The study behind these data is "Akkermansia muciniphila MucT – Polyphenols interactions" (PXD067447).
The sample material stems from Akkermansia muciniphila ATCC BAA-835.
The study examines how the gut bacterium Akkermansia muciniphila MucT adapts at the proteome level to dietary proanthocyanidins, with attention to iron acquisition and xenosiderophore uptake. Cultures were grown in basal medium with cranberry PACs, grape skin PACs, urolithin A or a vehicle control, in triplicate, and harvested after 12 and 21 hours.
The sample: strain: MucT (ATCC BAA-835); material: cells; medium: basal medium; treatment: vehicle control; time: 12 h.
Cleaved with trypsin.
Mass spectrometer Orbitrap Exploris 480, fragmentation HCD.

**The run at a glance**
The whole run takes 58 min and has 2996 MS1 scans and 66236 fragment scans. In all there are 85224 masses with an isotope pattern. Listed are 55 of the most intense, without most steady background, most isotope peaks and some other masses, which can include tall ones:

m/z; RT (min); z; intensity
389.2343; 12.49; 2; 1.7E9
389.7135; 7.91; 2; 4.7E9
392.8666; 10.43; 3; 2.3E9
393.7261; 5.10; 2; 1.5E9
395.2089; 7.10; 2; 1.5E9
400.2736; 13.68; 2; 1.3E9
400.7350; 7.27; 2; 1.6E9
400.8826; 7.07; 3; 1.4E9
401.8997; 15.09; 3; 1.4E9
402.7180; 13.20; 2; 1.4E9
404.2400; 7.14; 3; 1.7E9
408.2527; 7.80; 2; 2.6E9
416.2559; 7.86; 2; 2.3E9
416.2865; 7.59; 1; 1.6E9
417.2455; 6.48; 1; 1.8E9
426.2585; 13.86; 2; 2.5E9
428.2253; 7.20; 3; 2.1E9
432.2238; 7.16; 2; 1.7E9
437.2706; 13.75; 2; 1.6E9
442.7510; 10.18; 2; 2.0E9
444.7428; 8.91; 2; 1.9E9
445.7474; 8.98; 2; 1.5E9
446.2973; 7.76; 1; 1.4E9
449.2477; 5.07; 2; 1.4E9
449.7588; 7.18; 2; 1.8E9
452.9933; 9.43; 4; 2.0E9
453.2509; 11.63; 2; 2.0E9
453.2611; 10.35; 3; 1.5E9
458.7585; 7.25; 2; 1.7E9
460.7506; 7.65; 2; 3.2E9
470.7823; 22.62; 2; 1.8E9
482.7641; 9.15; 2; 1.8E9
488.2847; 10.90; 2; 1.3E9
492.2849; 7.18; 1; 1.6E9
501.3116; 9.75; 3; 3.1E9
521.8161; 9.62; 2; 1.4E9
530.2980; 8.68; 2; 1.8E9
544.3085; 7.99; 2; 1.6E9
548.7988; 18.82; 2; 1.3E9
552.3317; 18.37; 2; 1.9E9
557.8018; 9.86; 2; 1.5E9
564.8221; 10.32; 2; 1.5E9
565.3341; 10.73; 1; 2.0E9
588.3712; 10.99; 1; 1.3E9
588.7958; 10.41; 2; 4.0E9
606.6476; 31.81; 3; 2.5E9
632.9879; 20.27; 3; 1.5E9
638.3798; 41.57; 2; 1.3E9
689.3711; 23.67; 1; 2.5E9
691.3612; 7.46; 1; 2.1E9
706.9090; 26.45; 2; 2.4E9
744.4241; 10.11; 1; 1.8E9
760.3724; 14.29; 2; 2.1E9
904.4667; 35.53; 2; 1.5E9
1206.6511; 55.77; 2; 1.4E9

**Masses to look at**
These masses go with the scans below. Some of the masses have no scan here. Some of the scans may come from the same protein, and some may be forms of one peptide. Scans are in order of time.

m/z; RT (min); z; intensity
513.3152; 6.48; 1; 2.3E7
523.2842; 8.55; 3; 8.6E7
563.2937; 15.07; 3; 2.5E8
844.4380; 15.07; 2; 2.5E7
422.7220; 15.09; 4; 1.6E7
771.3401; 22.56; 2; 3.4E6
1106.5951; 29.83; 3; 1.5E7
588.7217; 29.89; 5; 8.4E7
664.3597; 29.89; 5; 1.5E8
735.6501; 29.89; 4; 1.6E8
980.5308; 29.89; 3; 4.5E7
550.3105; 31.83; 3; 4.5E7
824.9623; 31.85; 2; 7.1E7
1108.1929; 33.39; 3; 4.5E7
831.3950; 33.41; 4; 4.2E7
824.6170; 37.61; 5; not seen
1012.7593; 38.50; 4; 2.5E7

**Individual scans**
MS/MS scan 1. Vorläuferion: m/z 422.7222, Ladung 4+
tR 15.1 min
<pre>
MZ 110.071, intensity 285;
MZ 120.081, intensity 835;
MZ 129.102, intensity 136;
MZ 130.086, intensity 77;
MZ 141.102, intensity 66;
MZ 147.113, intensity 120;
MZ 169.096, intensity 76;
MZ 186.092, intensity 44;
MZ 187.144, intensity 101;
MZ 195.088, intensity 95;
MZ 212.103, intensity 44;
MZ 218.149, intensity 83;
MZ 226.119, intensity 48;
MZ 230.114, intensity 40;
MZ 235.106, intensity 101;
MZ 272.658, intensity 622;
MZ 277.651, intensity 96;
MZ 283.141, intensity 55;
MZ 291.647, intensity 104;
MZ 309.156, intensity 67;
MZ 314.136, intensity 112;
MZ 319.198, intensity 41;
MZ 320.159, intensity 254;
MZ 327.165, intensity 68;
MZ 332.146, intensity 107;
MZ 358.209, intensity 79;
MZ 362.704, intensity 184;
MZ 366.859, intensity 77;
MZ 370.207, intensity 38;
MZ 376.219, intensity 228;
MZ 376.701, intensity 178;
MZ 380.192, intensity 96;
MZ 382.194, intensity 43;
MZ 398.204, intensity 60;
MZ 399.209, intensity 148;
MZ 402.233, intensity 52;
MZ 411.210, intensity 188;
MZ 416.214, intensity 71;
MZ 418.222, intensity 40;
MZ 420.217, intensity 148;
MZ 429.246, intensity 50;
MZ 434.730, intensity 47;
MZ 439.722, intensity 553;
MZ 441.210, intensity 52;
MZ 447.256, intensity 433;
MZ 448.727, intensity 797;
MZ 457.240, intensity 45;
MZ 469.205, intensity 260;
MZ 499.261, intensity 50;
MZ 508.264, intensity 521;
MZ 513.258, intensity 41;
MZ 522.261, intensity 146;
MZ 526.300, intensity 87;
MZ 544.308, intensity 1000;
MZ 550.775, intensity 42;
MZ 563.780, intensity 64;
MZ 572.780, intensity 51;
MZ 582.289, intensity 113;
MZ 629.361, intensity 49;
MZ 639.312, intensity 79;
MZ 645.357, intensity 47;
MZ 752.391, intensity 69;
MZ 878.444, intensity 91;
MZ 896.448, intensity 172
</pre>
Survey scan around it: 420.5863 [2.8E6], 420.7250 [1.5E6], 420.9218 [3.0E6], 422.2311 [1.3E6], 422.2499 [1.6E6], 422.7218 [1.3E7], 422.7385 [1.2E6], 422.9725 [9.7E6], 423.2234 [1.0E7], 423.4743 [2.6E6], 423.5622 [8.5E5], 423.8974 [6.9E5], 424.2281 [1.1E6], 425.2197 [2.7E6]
Labelled peaks: {"110.071": "Imm-H", "120.081": "Imm-F", "129.102": "y1-H2O", "130.086": "y1-NH3", "141.102": "int PA-CO", "147.113": "y1", "169.096": "int PA", "195.088": "b2", "212.103": "int AGT-H2O", "218.149": "y2", "226.119": "int PAG", "230.114": "int AGT", "235.106": "b4^2", "272.658": "y6^2", "291.647": "b5^2", "314.136": "b3-H2O", "319.198": "y3", "320.159": "b6^2", "327.165": "int TPAG", "332.146": "b3", "358.209": "y4-H2O", "376.219": "y4", "376.701": "b7^2", "382.194": "b11^3", "398.204": "int PAGTA", "411.210": "b8-H2O^2", "418.222": "p-H2O^4", "420.217": "b8^2", "429.246": "y5-H2O", "439.722": "b9-H2O^2", "441.210": "a4", "447.256": "y5", "448.727": "b9^2", "469.205": "b4", "513.258": "b10-H2O^2", "522.261": "b10^2", "526.300": "y6-H2O", "544.308": "y6", "563.780": "b11-H2O^2", "572.780": "b11^2", "582.289": "b5", "639.312": "b6", "645.357": "y7", "752.391": "b7", "878.444": "b9-H2O", "896.448": "b9"}
Interpretation: HGHHIGLSGFTPAGTAK (confident, 99%)

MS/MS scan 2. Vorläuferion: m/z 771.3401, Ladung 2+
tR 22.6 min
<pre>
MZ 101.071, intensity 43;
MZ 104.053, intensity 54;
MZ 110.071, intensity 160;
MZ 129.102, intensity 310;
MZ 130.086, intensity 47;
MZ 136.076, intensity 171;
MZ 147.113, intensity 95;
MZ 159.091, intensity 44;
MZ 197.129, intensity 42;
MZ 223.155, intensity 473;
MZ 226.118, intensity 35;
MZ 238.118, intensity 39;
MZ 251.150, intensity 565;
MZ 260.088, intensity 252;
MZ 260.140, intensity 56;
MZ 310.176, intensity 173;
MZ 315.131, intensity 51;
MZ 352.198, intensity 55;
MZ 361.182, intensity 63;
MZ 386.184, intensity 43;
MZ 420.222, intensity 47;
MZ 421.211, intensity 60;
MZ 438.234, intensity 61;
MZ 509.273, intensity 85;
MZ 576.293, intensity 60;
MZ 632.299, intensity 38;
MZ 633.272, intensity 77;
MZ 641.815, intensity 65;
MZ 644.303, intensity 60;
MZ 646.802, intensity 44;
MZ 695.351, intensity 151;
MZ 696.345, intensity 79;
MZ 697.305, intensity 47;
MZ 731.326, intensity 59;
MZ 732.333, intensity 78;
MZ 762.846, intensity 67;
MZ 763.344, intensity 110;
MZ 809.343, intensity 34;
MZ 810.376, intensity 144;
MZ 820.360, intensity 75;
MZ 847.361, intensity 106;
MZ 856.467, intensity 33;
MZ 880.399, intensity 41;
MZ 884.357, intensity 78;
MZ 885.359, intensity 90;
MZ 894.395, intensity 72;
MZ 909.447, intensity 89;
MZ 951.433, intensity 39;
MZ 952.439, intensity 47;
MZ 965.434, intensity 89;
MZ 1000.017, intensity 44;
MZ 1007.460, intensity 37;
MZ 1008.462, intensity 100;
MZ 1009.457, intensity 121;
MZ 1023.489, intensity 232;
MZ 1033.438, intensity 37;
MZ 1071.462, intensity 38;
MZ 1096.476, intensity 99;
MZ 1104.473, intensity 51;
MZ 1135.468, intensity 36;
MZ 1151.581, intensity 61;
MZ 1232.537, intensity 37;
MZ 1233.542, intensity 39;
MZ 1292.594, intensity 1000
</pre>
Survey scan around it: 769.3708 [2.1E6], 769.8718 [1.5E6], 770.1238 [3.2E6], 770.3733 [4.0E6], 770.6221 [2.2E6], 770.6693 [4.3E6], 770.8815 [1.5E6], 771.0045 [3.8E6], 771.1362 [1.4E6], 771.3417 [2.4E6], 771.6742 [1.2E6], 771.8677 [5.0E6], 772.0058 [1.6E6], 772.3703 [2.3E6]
Labelled peaks: {"101.071": "Imm-Q", "104.053": "Imm-M", "136.076": "Imm-Y", "159.091": "Imm-W", "260.088": "b3", "732.333": "b7", "847.361": "b8", "1033.438": "b9", "1104.473": "b10", "1232.537": "b11", "1233.542": "b11 M+1"}
Interpretation: SGDMKNVDWAQYQ (probable, 90%)
Apparently also in the isolation window: TLHPDNMAAGPASYGMTDTM[Oxidation]GR (3+, m/z 770.67): b3 352.198, b8 880.399, y8 884.357, b9 951.433, b10 1008.462

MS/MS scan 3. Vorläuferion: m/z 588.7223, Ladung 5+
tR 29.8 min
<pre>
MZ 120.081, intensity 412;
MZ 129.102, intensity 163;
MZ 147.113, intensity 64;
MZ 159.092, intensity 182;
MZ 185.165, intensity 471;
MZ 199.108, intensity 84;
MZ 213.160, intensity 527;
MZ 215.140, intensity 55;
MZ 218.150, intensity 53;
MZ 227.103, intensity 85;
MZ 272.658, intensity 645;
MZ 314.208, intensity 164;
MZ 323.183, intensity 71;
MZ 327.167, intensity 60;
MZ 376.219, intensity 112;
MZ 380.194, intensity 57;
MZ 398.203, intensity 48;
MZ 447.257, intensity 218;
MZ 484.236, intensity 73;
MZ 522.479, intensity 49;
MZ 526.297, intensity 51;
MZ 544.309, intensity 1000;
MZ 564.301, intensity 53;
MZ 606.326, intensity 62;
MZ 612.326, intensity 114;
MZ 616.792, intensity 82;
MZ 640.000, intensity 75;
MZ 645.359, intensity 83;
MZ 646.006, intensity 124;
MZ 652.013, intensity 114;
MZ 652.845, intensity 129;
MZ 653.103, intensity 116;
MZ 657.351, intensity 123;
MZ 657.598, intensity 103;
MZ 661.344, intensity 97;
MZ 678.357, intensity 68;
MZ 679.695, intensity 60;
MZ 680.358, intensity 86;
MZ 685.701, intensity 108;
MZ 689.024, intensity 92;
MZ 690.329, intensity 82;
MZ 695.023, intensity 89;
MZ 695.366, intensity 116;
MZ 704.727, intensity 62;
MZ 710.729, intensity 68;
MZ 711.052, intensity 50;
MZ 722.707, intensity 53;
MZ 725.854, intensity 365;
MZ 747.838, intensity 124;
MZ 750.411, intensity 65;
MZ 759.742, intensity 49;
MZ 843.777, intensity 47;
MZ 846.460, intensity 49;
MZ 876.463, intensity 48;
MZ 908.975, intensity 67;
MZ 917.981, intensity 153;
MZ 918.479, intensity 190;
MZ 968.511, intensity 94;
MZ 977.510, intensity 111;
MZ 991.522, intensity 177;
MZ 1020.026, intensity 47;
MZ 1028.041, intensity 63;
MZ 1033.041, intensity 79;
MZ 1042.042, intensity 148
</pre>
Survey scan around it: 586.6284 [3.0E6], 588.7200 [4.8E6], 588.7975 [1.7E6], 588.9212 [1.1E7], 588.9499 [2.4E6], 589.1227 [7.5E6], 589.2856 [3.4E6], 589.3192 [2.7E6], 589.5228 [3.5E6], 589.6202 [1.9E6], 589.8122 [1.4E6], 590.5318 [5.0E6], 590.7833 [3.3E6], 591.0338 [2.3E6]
Relative to scan 1, the neutral mass is about 1251.72 Da heavier. The peaks in common include scan 1's y1, y2, y4, y5, y6, y6^2 and y7.
Labelled peaks: {"120.081": "Imm-F", "129.102": "y1-H2O", "147.113": "y1", "185.165": "a2", "199.108": "int TP", "213.160": "b2", "215.140": "int LT", "218.150": "y2", "227.103": "int PE", "272.658": "y6^2", "314.208": "b3", "323.183": "y7^2", "327.167": "int TPAG", "376.219": "y4", "398.203": "int PAGTA", "447.257": "y5", "526.297": "y6-H2O", "544.309": "y6", "645.359": "y7", "843.777": "y25^3"}
Interpretation: VLTPEEAASLIKHGHHIGLSGFTPAGTAK (probable, 90%)

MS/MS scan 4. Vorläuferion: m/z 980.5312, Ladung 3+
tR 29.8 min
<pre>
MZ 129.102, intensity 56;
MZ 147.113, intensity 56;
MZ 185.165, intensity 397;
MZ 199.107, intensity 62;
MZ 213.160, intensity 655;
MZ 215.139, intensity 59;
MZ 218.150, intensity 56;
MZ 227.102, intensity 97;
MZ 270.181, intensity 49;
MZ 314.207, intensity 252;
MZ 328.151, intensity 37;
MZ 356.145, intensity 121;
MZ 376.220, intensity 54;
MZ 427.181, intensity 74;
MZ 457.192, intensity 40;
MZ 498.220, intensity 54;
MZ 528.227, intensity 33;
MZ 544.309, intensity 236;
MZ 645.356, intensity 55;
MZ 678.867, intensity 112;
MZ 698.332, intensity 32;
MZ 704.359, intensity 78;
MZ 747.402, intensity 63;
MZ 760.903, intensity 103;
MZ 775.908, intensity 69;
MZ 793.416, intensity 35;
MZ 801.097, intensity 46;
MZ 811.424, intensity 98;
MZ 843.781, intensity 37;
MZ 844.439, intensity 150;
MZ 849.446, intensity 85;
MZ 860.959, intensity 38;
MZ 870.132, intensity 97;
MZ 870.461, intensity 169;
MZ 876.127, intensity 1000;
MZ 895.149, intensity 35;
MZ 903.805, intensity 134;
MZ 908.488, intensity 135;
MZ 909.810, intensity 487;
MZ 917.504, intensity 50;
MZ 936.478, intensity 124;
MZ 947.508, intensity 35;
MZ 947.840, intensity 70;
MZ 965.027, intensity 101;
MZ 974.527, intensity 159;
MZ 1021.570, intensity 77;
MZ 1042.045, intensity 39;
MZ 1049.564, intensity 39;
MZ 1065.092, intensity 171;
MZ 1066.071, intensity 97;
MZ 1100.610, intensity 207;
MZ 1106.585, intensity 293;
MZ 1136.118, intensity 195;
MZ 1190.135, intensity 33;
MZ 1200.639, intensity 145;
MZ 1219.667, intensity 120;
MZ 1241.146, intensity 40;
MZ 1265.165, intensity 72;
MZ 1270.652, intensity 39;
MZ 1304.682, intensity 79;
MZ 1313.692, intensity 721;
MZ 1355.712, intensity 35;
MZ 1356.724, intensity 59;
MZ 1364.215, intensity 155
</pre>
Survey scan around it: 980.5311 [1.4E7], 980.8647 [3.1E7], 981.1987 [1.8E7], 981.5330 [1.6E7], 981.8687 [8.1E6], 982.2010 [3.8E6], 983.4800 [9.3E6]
The same neutral mass as scan 3, in a different charge state and at about the same time. The peaks in common include that scan's b2, b3, y1, y2, y4, y6 and y7.
Labelled peaks: {"129.102": "y1-H2O", "147.113": "y1", "185.165": "a2", "199.107": "int TP", "213.160": "b2", "215.139": "int LT", "218.150": "y2", "227.102": "int PE", "314.207": "b3", "328.151": "int TPE", "356.145": "int PEE", "376.220": "y4", "427.181": "int PEEA", "457.192": "int TPEE", "498.220": "int PEEAA", "544.309": "y6", "645.356": "y7", "678.867": "y14^2", "747.402": "y15^2", "775.908": "y16^2", "793.416": "b8-H2O", "811.424": "b8", "844.439": "y17^2", "849.446": "y9", "860.959": "b16^2", "876.127": "y26^3", "908.488": "y18^2", "909.810": "y27^3", "917.504": "b17^2", "936.478": "y10", "947.508": "y28^3", "947.840": "y28^3 M+1", "965.027": "y19^2", "974.527": "p-H2O^3", "1021.570": "y20^2", "1049.564": "y11", "1065.092": "y21^2", "1066.071": "b21-NH3^2", "1100.610": "y22^2", "1106.585": "y12", "1136.118": "y23^2", "1190.135": "b23-NH3^2", "1200.639": "y24^2", "1219.667": "y13", "1265.165": "y25^2", "1304.682": "y26-H2O^2", "1313.692": "y26^2", "1355.712": "y27-NH3^2", "1356.724": "y14", "1364.215": "y27^2"}
Interpretation: VLTPEEAASLIKHGHHIGLSGFTPAGTAK (confident, 99%)

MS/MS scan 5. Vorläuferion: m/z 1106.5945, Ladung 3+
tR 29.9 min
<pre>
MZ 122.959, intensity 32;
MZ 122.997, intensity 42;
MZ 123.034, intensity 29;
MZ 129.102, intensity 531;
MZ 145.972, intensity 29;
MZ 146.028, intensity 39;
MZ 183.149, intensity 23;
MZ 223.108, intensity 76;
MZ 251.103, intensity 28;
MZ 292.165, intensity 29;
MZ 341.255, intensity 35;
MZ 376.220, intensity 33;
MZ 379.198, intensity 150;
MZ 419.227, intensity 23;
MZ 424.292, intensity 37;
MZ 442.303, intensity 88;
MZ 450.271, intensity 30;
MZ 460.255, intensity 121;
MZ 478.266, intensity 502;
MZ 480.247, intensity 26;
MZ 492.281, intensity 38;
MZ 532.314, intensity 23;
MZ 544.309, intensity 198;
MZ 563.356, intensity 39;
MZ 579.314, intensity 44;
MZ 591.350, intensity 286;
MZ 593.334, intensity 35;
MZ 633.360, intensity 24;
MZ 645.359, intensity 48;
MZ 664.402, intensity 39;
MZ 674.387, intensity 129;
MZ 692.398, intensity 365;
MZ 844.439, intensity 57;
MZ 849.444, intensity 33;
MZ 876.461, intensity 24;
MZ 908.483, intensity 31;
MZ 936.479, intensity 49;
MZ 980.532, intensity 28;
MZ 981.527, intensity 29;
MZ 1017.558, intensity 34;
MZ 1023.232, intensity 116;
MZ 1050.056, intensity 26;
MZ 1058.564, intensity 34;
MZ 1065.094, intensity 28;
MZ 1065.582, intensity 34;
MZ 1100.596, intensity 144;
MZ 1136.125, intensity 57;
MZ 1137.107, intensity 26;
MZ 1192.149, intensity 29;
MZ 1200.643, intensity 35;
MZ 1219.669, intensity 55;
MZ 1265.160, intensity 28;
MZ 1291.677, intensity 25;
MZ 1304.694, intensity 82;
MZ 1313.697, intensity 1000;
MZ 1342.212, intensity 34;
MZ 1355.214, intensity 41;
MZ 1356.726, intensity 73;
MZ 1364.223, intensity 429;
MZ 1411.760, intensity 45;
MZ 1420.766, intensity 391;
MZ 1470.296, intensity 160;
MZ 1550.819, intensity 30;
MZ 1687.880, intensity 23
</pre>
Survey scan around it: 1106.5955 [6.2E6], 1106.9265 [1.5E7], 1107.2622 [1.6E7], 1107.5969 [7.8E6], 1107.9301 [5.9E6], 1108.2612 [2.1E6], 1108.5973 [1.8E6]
Against scan 3, the neutral mass is about 378.19 Da heavier. The peaks in common include that scan's y4, y6 and y7. Shifted by that mass: that scan's b2 to 591.350 (b5 here), b3 to 692.398 (b6 here).
Labelled peaks: {"129.102": "y1-H2O", "223.108": "a2", "251.103": "b2", "292.165": "int YK", "341.255": "int KVL", "376.220": "y4", "379.198": "b3", "442.303": "int KVLT", "450.271": "a4", "460.255": "b4-H2O", "478.266": "b4", "544.309": "y6", "563.356": "a5", "591.350": "b5", "645.359": "y7", "664.402": "a6", "674.387": "b6-H2O", "692.398": "b6", "844.439": "y17^2", "849.444": "y9", "908.483": "y18^2", "936.479": "y10", "980.532": "y29^3", "981.527": "b18^2", "1023.232": "y30^3", "1050.056": "b19^2", "1065.094": "y21^2", "1100.596": "y22^2", "1136.125": "y23^2", "1200.643": "y24^2", "1219.669": "y13", "1265.160": "y25^2", "1304.694": "y26-H2O^2", "1313.697": "y26^2", "1355.214": "y27-H2O^2", "1356.726": "y14", "1364.223": "y27^2", "1411.760": "y28-H2O^2", "1420.766": "y28^2", "1470.296": "y29^2", "1550.819": "y16", "1687.880": "y17"}
Interpretation: SYKVLTPEEAASLIKHGHHIGLSGFTPAGTAK (confident, 99%)

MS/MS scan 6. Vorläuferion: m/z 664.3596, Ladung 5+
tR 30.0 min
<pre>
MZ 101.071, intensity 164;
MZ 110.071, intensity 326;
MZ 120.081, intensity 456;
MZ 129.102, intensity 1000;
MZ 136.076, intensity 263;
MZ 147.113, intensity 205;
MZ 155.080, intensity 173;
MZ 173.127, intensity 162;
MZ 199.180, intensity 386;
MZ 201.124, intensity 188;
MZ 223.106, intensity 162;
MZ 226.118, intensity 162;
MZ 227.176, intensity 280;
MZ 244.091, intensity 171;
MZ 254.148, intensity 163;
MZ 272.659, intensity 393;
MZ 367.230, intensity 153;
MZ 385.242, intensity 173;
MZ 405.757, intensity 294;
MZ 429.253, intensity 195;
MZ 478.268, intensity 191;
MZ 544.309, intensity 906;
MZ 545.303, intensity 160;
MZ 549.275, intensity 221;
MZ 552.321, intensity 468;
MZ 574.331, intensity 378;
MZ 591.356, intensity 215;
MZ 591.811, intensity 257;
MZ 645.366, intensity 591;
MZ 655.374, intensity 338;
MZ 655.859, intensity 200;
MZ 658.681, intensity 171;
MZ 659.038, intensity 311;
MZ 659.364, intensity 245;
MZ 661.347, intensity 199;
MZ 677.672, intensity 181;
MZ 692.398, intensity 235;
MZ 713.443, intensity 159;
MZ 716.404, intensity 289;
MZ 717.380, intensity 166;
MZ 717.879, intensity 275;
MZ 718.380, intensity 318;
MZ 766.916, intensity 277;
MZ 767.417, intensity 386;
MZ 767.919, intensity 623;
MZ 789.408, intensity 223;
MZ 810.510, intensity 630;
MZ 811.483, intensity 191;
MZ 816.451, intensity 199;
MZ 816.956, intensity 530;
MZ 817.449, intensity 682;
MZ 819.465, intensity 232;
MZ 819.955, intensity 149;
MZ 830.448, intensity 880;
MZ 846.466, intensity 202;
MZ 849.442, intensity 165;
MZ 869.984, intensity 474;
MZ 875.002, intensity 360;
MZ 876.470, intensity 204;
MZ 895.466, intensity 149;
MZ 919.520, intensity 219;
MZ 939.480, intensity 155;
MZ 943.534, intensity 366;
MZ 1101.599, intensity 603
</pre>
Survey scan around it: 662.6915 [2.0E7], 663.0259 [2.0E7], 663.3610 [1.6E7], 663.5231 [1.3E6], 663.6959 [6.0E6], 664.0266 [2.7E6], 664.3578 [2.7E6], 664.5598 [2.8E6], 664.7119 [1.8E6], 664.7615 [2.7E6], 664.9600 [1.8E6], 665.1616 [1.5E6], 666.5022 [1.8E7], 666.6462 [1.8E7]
The same neutral mass as scan 5, at another charge and at about the same time. Shared peaks include scan 5's b4, b5, b6, y6, y7 and y9.
Labelled peaks: {"110.071": "Imm-H", "120.081": "Imm-F", "129.102": "y1-H2O", "136.076": "Imm-Y", "147.113": "y1", "201.124": "y2-NH3", "223.106": "a2", "226.118": "int PAG", "272.659": "y6^2", "385.242": "int ASLI", "478.268": "b4", "544.309": "y6", "574.331": "b5-NH3", "591.356": "b5", "645.366": "y7", "692.398": "b6", "849.442": "y9"}
Interpretation: SYKVLTPEEAASLIKHGHHIGLSGFTPAGTAK (possible, 60%); else none of these (possible, 40%)

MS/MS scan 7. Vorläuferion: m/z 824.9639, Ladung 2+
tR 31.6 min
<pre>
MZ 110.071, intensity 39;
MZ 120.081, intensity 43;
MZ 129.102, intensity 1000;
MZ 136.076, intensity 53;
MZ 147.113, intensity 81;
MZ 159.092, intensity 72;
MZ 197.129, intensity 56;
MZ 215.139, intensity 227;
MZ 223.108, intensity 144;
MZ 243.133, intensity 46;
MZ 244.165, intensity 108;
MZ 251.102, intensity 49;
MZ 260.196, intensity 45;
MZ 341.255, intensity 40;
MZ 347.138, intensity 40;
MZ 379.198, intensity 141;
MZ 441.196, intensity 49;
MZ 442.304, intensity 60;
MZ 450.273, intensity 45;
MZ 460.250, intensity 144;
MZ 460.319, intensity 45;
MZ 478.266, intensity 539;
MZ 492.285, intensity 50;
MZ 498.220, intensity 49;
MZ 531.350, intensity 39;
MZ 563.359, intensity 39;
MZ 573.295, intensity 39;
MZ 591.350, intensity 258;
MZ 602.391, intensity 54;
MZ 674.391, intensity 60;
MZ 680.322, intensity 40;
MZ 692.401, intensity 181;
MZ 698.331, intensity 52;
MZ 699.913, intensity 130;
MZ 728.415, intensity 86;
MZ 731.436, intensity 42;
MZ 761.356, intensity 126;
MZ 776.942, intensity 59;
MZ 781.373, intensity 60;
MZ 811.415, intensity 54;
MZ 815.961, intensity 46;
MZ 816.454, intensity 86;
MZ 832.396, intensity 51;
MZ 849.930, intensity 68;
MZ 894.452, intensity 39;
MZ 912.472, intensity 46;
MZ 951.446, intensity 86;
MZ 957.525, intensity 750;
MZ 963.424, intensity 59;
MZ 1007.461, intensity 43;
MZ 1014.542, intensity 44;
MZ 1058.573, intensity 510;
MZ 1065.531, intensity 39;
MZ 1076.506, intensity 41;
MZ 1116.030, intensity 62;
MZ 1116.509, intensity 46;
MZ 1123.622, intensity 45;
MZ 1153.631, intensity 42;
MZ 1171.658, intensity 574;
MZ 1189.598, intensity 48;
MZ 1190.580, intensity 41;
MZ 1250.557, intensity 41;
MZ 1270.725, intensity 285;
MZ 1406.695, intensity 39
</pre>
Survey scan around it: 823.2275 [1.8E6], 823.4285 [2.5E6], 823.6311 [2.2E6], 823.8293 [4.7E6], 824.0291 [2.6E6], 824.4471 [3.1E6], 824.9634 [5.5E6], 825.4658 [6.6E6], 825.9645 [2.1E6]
Compared with scan 5, this peptide measures about 1668.85 Da lighter. Shared peaks include that scan's b2, b3, b4, b5 and b6.
Labelled peaks: {"129.102": "y1-H2O", "136.076": "Imm-Y", "147.113": "y1", "197.129": "int LT-H2O", "215.139": "int LT", "223.108": "a2", "251.102": "b2", "260.196": "y2", "341.255": "int KVL", "379.198": "b3", "442.304": "y4-H2O", "450.273": "a4", "460.250": "b4-H2O", "478.266": "b4", "498.220": "int PEEAA", "531.350": "y5", "563.359": "a5", "591.350": "b5", "602.391": "y6", "674.391": "b6-H2O", "692.401": "b6", "699.913": "y13^2", "731.436": "y7", "815.961": "p-H2O^2", "816.454": "p-NH3^2", "957.525": "y9", "1058.573": "y10", "1171.658": "y11", "1270.725": "y12"}
Interpretation: SYKVLTPEEAASLIK (confident, 99%)

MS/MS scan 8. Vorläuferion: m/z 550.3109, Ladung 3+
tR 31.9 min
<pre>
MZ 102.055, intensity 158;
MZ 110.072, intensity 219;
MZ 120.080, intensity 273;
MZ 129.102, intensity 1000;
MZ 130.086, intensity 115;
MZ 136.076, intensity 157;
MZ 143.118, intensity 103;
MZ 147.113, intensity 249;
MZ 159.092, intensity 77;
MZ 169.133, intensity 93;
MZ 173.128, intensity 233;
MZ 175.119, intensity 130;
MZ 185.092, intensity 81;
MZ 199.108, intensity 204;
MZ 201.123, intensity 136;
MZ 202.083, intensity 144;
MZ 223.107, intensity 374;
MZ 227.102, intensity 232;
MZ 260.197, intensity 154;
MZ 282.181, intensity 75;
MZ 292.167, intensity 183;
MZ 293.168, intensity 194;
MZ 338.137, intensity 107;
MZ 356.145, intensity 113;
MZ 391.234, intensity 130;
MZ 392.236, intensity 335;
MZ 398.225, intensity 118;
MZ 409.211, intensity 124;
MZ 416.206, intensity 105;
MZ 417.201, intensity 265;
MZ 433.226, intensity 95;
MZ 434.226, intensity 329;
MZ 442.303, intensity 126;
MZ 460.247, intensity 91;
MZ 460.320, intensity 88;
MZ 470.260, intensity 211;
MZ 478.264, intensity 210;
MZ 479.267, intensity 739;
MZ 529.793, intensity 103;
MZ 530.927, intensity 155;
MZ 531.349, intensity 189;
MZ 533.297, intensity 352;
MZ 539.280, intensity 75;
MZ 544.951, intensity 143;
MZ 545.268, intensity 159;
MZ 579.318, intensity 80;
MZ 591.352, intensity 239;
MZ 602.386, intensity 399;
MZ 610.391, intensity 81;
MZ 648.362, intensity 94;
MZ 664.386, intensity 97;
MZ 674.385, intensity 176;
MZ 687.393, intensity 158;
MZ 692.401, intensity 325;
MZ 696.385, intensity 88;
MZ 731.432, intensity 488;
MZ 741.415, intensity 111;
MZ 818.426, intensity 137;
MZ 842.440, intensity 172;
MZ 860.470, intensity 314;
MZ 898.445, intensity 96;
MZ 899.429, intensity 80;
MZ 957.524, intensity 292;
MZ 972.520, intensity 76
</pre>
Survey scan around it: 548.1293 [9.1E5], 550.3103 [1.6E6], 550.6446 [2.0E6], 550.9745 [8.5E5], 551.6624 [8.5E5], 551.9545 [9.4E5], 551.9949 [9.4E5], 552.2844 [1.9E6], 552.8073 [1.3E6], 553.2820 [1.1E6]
The same neutral mass as scan 7, in a different charge state and at about the same time. Shared peaks include scan 7's b5, b6, y1, y2, y5, y6, y7 and y9.
Labelled peaks: {"102.055": "Imm-E", "129.102": "y1-H2O", "130.086": "y1-NH3", "136.076": "Imm-Y", "147.113": "y1", "173.128": "int SL-CO", "199.108": "int TP", "201.123": "int SL", "223.107": "a2", "227.102": "int PE", "260.197": "y2", "292.167": "int YK", "338.137": "int PEE-H2O", "356.145": "int PEE", "391.234": "int YKV", "442.303": "y4-H2O", "460.320": "y4", "470.260": "y9-H2O^2", "478.264": "b4", "479.267": "y9^2", "529.793": "y10^2", "531.349": "y5", "591.352": "b5", "602.386": "y6", "674.385": "b6-H2O", "692.401": "b6", "731.432": "y7", "860.470": "y8", "957.524": "y9"}
Interpretation: SYKVLTPEEAASLIK (confident, 99%)

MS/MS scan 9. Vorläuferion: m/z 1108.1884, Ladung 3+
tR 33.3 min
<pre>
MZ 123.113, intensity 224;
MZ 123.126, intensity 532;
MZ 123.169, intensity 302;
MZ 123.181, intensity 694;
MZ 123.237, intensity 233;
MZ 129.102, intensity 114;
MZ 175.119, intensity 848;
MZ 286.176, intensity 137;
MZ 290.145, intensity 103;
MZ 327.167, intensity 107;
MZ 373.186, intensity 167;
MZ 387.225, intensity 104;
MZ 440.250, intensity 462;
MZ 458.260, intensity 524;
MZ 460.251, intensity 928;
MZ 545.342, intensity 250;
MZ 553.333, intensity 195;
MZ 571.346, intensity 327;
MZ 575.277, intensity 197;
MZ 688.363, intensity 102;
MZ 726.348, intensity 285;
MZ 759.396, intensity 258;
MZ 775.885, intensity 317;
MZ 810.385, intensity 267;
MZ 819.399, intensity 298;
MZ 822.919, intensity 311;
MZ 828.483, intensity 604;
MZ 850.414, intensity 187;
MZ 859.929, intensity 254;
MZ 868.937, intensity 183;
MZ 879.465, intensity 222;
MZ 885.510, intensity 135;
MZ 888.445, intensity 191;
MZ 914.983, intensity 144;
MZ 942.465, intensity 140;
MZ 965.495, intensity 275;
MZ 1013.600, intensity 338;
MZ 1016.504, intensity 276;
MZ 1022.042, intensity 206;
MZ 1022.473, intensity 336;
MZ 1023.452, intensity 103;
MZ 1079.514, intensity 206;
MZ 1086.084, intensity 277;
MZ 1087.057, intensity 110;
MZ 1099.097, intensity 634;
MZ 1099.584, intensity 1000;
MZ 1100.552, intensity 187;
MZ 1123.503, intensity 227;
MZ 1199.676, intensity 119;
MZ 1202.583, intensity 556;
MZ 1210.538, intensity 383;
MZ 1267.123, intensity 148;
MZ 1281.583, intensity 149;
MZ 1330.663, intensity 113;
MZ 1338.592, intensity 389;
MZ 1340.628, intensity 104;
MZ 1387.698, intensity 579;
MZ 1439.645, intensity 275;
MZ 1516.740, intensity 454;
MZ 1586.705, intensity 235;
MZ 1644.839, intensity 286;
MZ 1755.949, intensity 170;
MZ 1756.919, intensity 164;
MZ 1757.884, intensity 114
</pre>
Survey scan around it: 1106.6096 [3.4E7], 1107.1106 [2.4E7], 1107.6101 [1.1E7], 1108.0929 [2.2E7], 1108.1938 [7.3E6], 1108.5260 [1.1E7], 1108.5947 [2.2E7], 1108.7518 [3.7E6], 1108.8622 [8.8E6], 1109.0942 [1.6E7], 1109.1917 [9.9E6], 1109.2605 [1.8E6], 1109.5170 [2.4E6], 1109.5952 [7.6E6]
Labelled peaks: {"175.119": "y1", "286.176": "a3", "373.186": "y7-H2O^2", "545.342": "y5", "726.348": "b13^2", "775.885": "b14^2", "810.385": "b15-H2O^2", "819.399": "b15^2", "850.414": "y8", "859.929": "b16-H2O^2", "868.937": "b16^2", "942.465": "b17^2", "1022.473": "y10", "1079.514": "b10", "1100.552": "b21^2", "1123.503": "y11", "1210.538": "y12", "1281.583": "y13", "1338.592": "y14", "1439.645": "y15", "1586.705": "y16"}
Interpretation: IAEAEHEKGNPFQVSVFTGASTGDSCDGILSR (probable, 90%)
Apparently also in the isolation window: TALTAIKEGKWQEALDAVDR (2+, m/z 1108.09): y2 290.145, b4 387.225, b5 458.260, y4 460.251, b6 571.346, y5 575.277, y6 688.363, y7 759.396, b8 828.483, b9 885.510, y8 888.445, b10 1013.600, y9 1016.504, b11 1199.676, y10 1202.583, y12 1387.698, y13 1516.740, y14 1644.839

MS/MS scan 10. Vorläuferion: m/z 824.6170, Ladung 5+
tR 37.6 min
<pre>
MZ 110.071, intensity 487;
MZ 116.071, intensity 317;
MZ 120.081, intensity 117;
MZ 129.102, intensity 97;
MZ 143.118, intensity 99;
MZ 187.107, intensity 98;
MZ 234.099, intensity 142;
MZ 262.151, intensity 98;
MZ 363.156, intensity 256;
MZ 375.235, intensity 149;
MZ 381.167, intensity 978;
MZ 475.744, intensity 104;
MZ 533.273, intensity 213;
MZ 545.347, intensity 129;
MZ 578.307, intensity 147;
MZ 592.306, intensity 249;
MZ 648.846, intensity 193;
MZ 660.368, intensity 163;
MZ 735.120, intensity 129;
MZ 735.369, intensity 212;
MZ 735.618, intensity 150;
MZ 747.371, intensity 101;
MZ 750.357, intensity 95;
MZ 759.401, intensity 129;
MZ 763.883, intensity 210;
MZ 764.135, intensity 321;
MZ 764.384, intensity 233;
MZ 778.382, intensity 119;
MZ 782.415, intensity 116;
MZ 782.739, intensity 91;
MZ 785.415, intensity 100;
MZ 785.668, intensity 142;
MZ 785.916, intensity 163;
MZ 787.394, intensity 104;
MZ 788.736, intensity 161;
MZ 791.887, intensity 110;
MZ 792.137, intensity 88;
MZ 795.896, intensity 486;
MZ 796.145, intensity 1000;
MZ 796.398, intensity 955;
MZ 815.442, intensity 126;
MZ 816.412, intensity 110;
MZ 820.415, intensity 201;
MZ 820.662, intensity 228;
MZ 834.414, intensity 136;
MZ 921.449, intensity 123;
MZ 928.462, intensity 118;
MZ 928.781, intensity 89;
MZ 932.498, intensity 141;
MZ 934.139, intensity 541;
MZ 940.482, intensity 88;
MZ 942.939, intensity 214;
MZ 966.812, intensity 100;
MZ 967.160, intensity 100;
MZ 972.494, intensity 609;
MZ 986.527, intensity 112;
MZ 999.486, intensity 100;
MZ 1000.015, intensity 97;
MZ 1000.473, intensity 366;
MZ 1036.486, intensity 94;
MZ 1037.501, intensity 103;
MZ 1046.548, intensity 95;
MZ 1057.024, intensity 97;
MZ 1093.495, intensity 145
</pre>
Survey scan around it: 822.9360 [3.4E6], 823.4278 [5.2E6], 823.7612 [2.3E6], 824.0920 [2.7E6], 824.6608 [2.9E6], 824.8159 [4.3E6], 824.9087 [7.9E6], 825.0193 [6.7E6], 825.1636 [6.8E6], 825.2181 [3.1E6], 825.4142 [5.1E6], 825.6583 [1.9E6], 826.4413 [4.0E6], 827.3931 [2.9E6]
Labelled peaks: {"110.071": "Imm-H", "120.081": "Imm-F", "143.118": "a2", "262.151": "y2", "375.235": "y3", "545.347": "y5", "660.368": "y6", "759.401": "b22^3", "834.414": "y7", "921.449": "y8", "1093.495": "y10"}
Interpretation: AVTAALAKIAEAEHEKGNPFQVSVFTGASTGDSC[Propionamide]DGILSR (possible, 40%); else none of these (possible, 60%)

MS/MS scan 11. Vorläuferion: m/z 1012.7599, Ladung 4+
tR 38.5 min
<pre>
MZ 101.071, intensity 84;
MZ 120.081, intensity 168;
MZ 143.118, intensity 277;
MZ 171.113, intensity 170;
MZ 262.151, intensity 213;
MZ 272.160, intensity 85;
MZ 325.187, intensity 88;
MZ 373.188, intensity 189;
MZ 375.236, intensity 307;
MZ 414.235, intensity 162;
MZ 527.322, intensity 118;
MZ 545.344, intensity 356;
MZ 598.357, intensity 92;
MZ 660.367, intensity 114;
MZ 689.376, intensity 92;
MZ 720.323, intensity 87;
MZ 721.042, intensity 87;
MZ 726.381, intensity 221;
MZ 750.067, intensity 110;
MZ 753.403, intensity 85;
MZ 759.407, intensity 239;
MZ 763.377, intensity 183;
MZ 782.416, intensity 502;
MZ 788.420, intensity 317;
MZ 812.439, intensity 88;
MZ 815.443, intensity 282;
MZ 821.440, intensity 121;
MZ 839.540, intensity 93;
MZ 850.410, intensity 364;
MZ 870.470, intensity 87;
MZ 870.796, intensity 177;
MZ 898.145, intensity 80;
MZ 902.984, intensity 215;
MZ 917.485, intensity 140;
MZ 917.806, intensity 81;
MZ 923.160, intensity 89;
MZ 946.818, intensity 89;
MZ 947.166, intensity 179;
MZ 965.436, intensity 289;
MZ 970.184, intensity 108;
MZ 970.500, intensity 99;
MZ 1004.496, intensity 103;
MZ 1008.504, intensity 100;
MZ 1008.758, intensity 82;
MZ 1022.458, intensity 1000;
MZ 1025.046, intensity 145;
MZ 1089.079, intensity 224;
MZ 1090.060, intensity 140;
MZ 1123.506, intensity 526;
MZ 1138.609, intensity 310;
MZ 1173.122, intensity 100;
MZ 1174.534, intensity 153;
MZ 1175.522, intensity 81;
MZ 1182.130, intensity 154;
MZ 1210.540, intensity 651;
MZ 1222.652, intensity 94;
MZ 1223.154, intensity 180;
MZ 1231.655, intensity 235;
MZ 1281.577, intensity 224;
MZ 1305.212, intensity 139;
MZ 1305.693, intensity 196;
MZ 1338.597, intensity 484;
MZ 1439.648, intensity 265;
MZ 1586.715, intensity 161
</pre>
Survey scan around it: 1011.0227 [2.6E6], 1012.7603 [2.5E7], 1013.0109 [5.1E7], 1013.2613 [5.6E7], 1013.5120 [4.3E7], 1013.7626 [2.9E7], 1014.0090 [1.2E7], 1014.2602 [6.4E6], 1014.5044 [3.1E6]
Compared with scan 9, the neutral mass is about 725.47 Da heavier. Recurring here: scan 9's y8, y10, y11, y12, y13, y14, y15 and y16. Shifted by that mass, divided by the ion's charge: that scan's b13^2 to 1089.079 (b21^2 here), b14^2 to 1138.609 (b22^2 here), b15^2 to 1182.130 (b23^2 here), b16^2 to 1231.655 (b24^2 here).
Labelled peaks: {"101.071": "Imm-Q", "120.081": "Imm-F", "143.118": "a2", "171.113": "b2", "262.151": "y2", "272.160": "b3", "325.187": "b4-H2O", "373.188": "y7-H2O^2", "375.236": "y3", "414.235": "b5", "527.322": "b6", "545.344": "y5", "598.357": "b7", "660.367": "y6", "720.323": "y15^2", "726.381": "b21^3", "753.403": "b15^2", "759.407": "b22^3", "763.377": "y7", "788.420": "b23^3", "821.440": "b24^3", "839.540": "b9", "850.410": "y8", "870.470": "b25^3", "902.984": "b18^2", "923.160": "b27^3", "965.436": "y9", "1008.504": "p-NH3^4", "1008.758": "p-NH3^4 M+1", "1022.458": "y10", "1025.046": "b20^2", "1089.079": "b21^2", "1123.506": "y11", "1138.609": "b22^2", "1173.122": "b23-H2O^2", "1182.130": "b23^2", "1210.540": "y12", "1223.154": "b24-NH3^2", "1231.655": "b24^2", "1281.577": "y13", "1338.597": "y14", "1439.648": "y15", "1586.715": "y16"}
Interpretation: AVTAALAKIAEAEHEKGNPFQVSVFTGASTGDSCDGILSR (confident, 99%)

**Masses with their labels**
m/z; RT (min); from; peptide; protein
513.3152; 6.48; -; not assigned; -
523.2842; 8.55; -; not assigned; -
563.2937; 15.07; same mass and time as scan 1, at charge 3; HGHHIGLSGFTPAGTAK; Succinate CoA transferase (B2UMA1)
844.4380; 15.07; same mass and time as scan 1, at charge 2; HGHHIGLSGFTPAGTAK; Succinate CoA transferase (B2UMA1)
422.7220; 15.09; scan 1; HGHHIGLSGFTPAGTAK; Succinate CoA transferase (B2UMA1)
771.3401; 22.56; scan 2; SGDMKNVDWAQYQ; a variant or close relative of Succinate CoA transferase (B2UMA1)
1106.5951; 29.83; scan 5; SYKVLTPEEAASLIKHGHHIGLSGFTPAGTAK; Succinate CoA transferase (B2UMA1)
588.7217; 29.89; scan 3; VLTPEEAASLIKHGHHIGLSGFTPAGTAK; Succinate CoA transferase (B2UMA1)
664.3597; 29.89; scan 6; SYKVLTPEEAASLIKHGHHIGLSGFTPAGTAK (uncertain); Succinate CoA transferase (B2UMA1), if the peptide is right
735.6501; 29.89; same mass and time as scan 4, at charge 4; VLTPEEAASLIKHGHHIGLSGFTPAGTAK; Succinate CoA transferase (B2UMA1)
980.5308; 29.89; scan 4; VLTPEEAASLIKHGHHIGLSGFTPAGTAK; Succinate CoA transferase (B2UMA1)
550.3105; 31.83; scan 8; SYKVLTPEEAASLIK; Succinate CoA transferase (B2UMA1)
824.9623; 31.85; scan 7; SYKVLTPEEAASLIK; Succinate CoA transferase (B2UMA1)
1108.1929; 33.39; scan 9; IAEAEHEKGNPFQVSVFTGASTGDSCDGILSR; Succinate CoA transferase (B2UMA1)
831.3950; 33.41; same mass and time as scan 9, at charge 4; IAEAEHEKGNPFQVSVFTGASTGDSCDGILSR; Succinate CoA transferase (B2UMA1)
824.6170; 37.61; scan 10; AVTAALAKIAEAEHEKGNPFQVSVFTGASTGDSC[Propionamide]DGILSR (only a guess); Succinate CoA transferase (B2UMA1), if the peptide is right
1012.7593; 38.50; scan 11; AVTAALAKIAEAEHEKGNPFQVSVFTGASTGDSCDGILSR; Succinate CoA transferase (B2UMA1)

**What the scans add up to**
- Scans 1, 2, 3, 4, 5, 7, 8, 9 and 11: 7 peptides of Succinate CoA transferase (Amuc_0206, B2UMA1) or of its close relatives. Scans 6 and 10 may belong here too.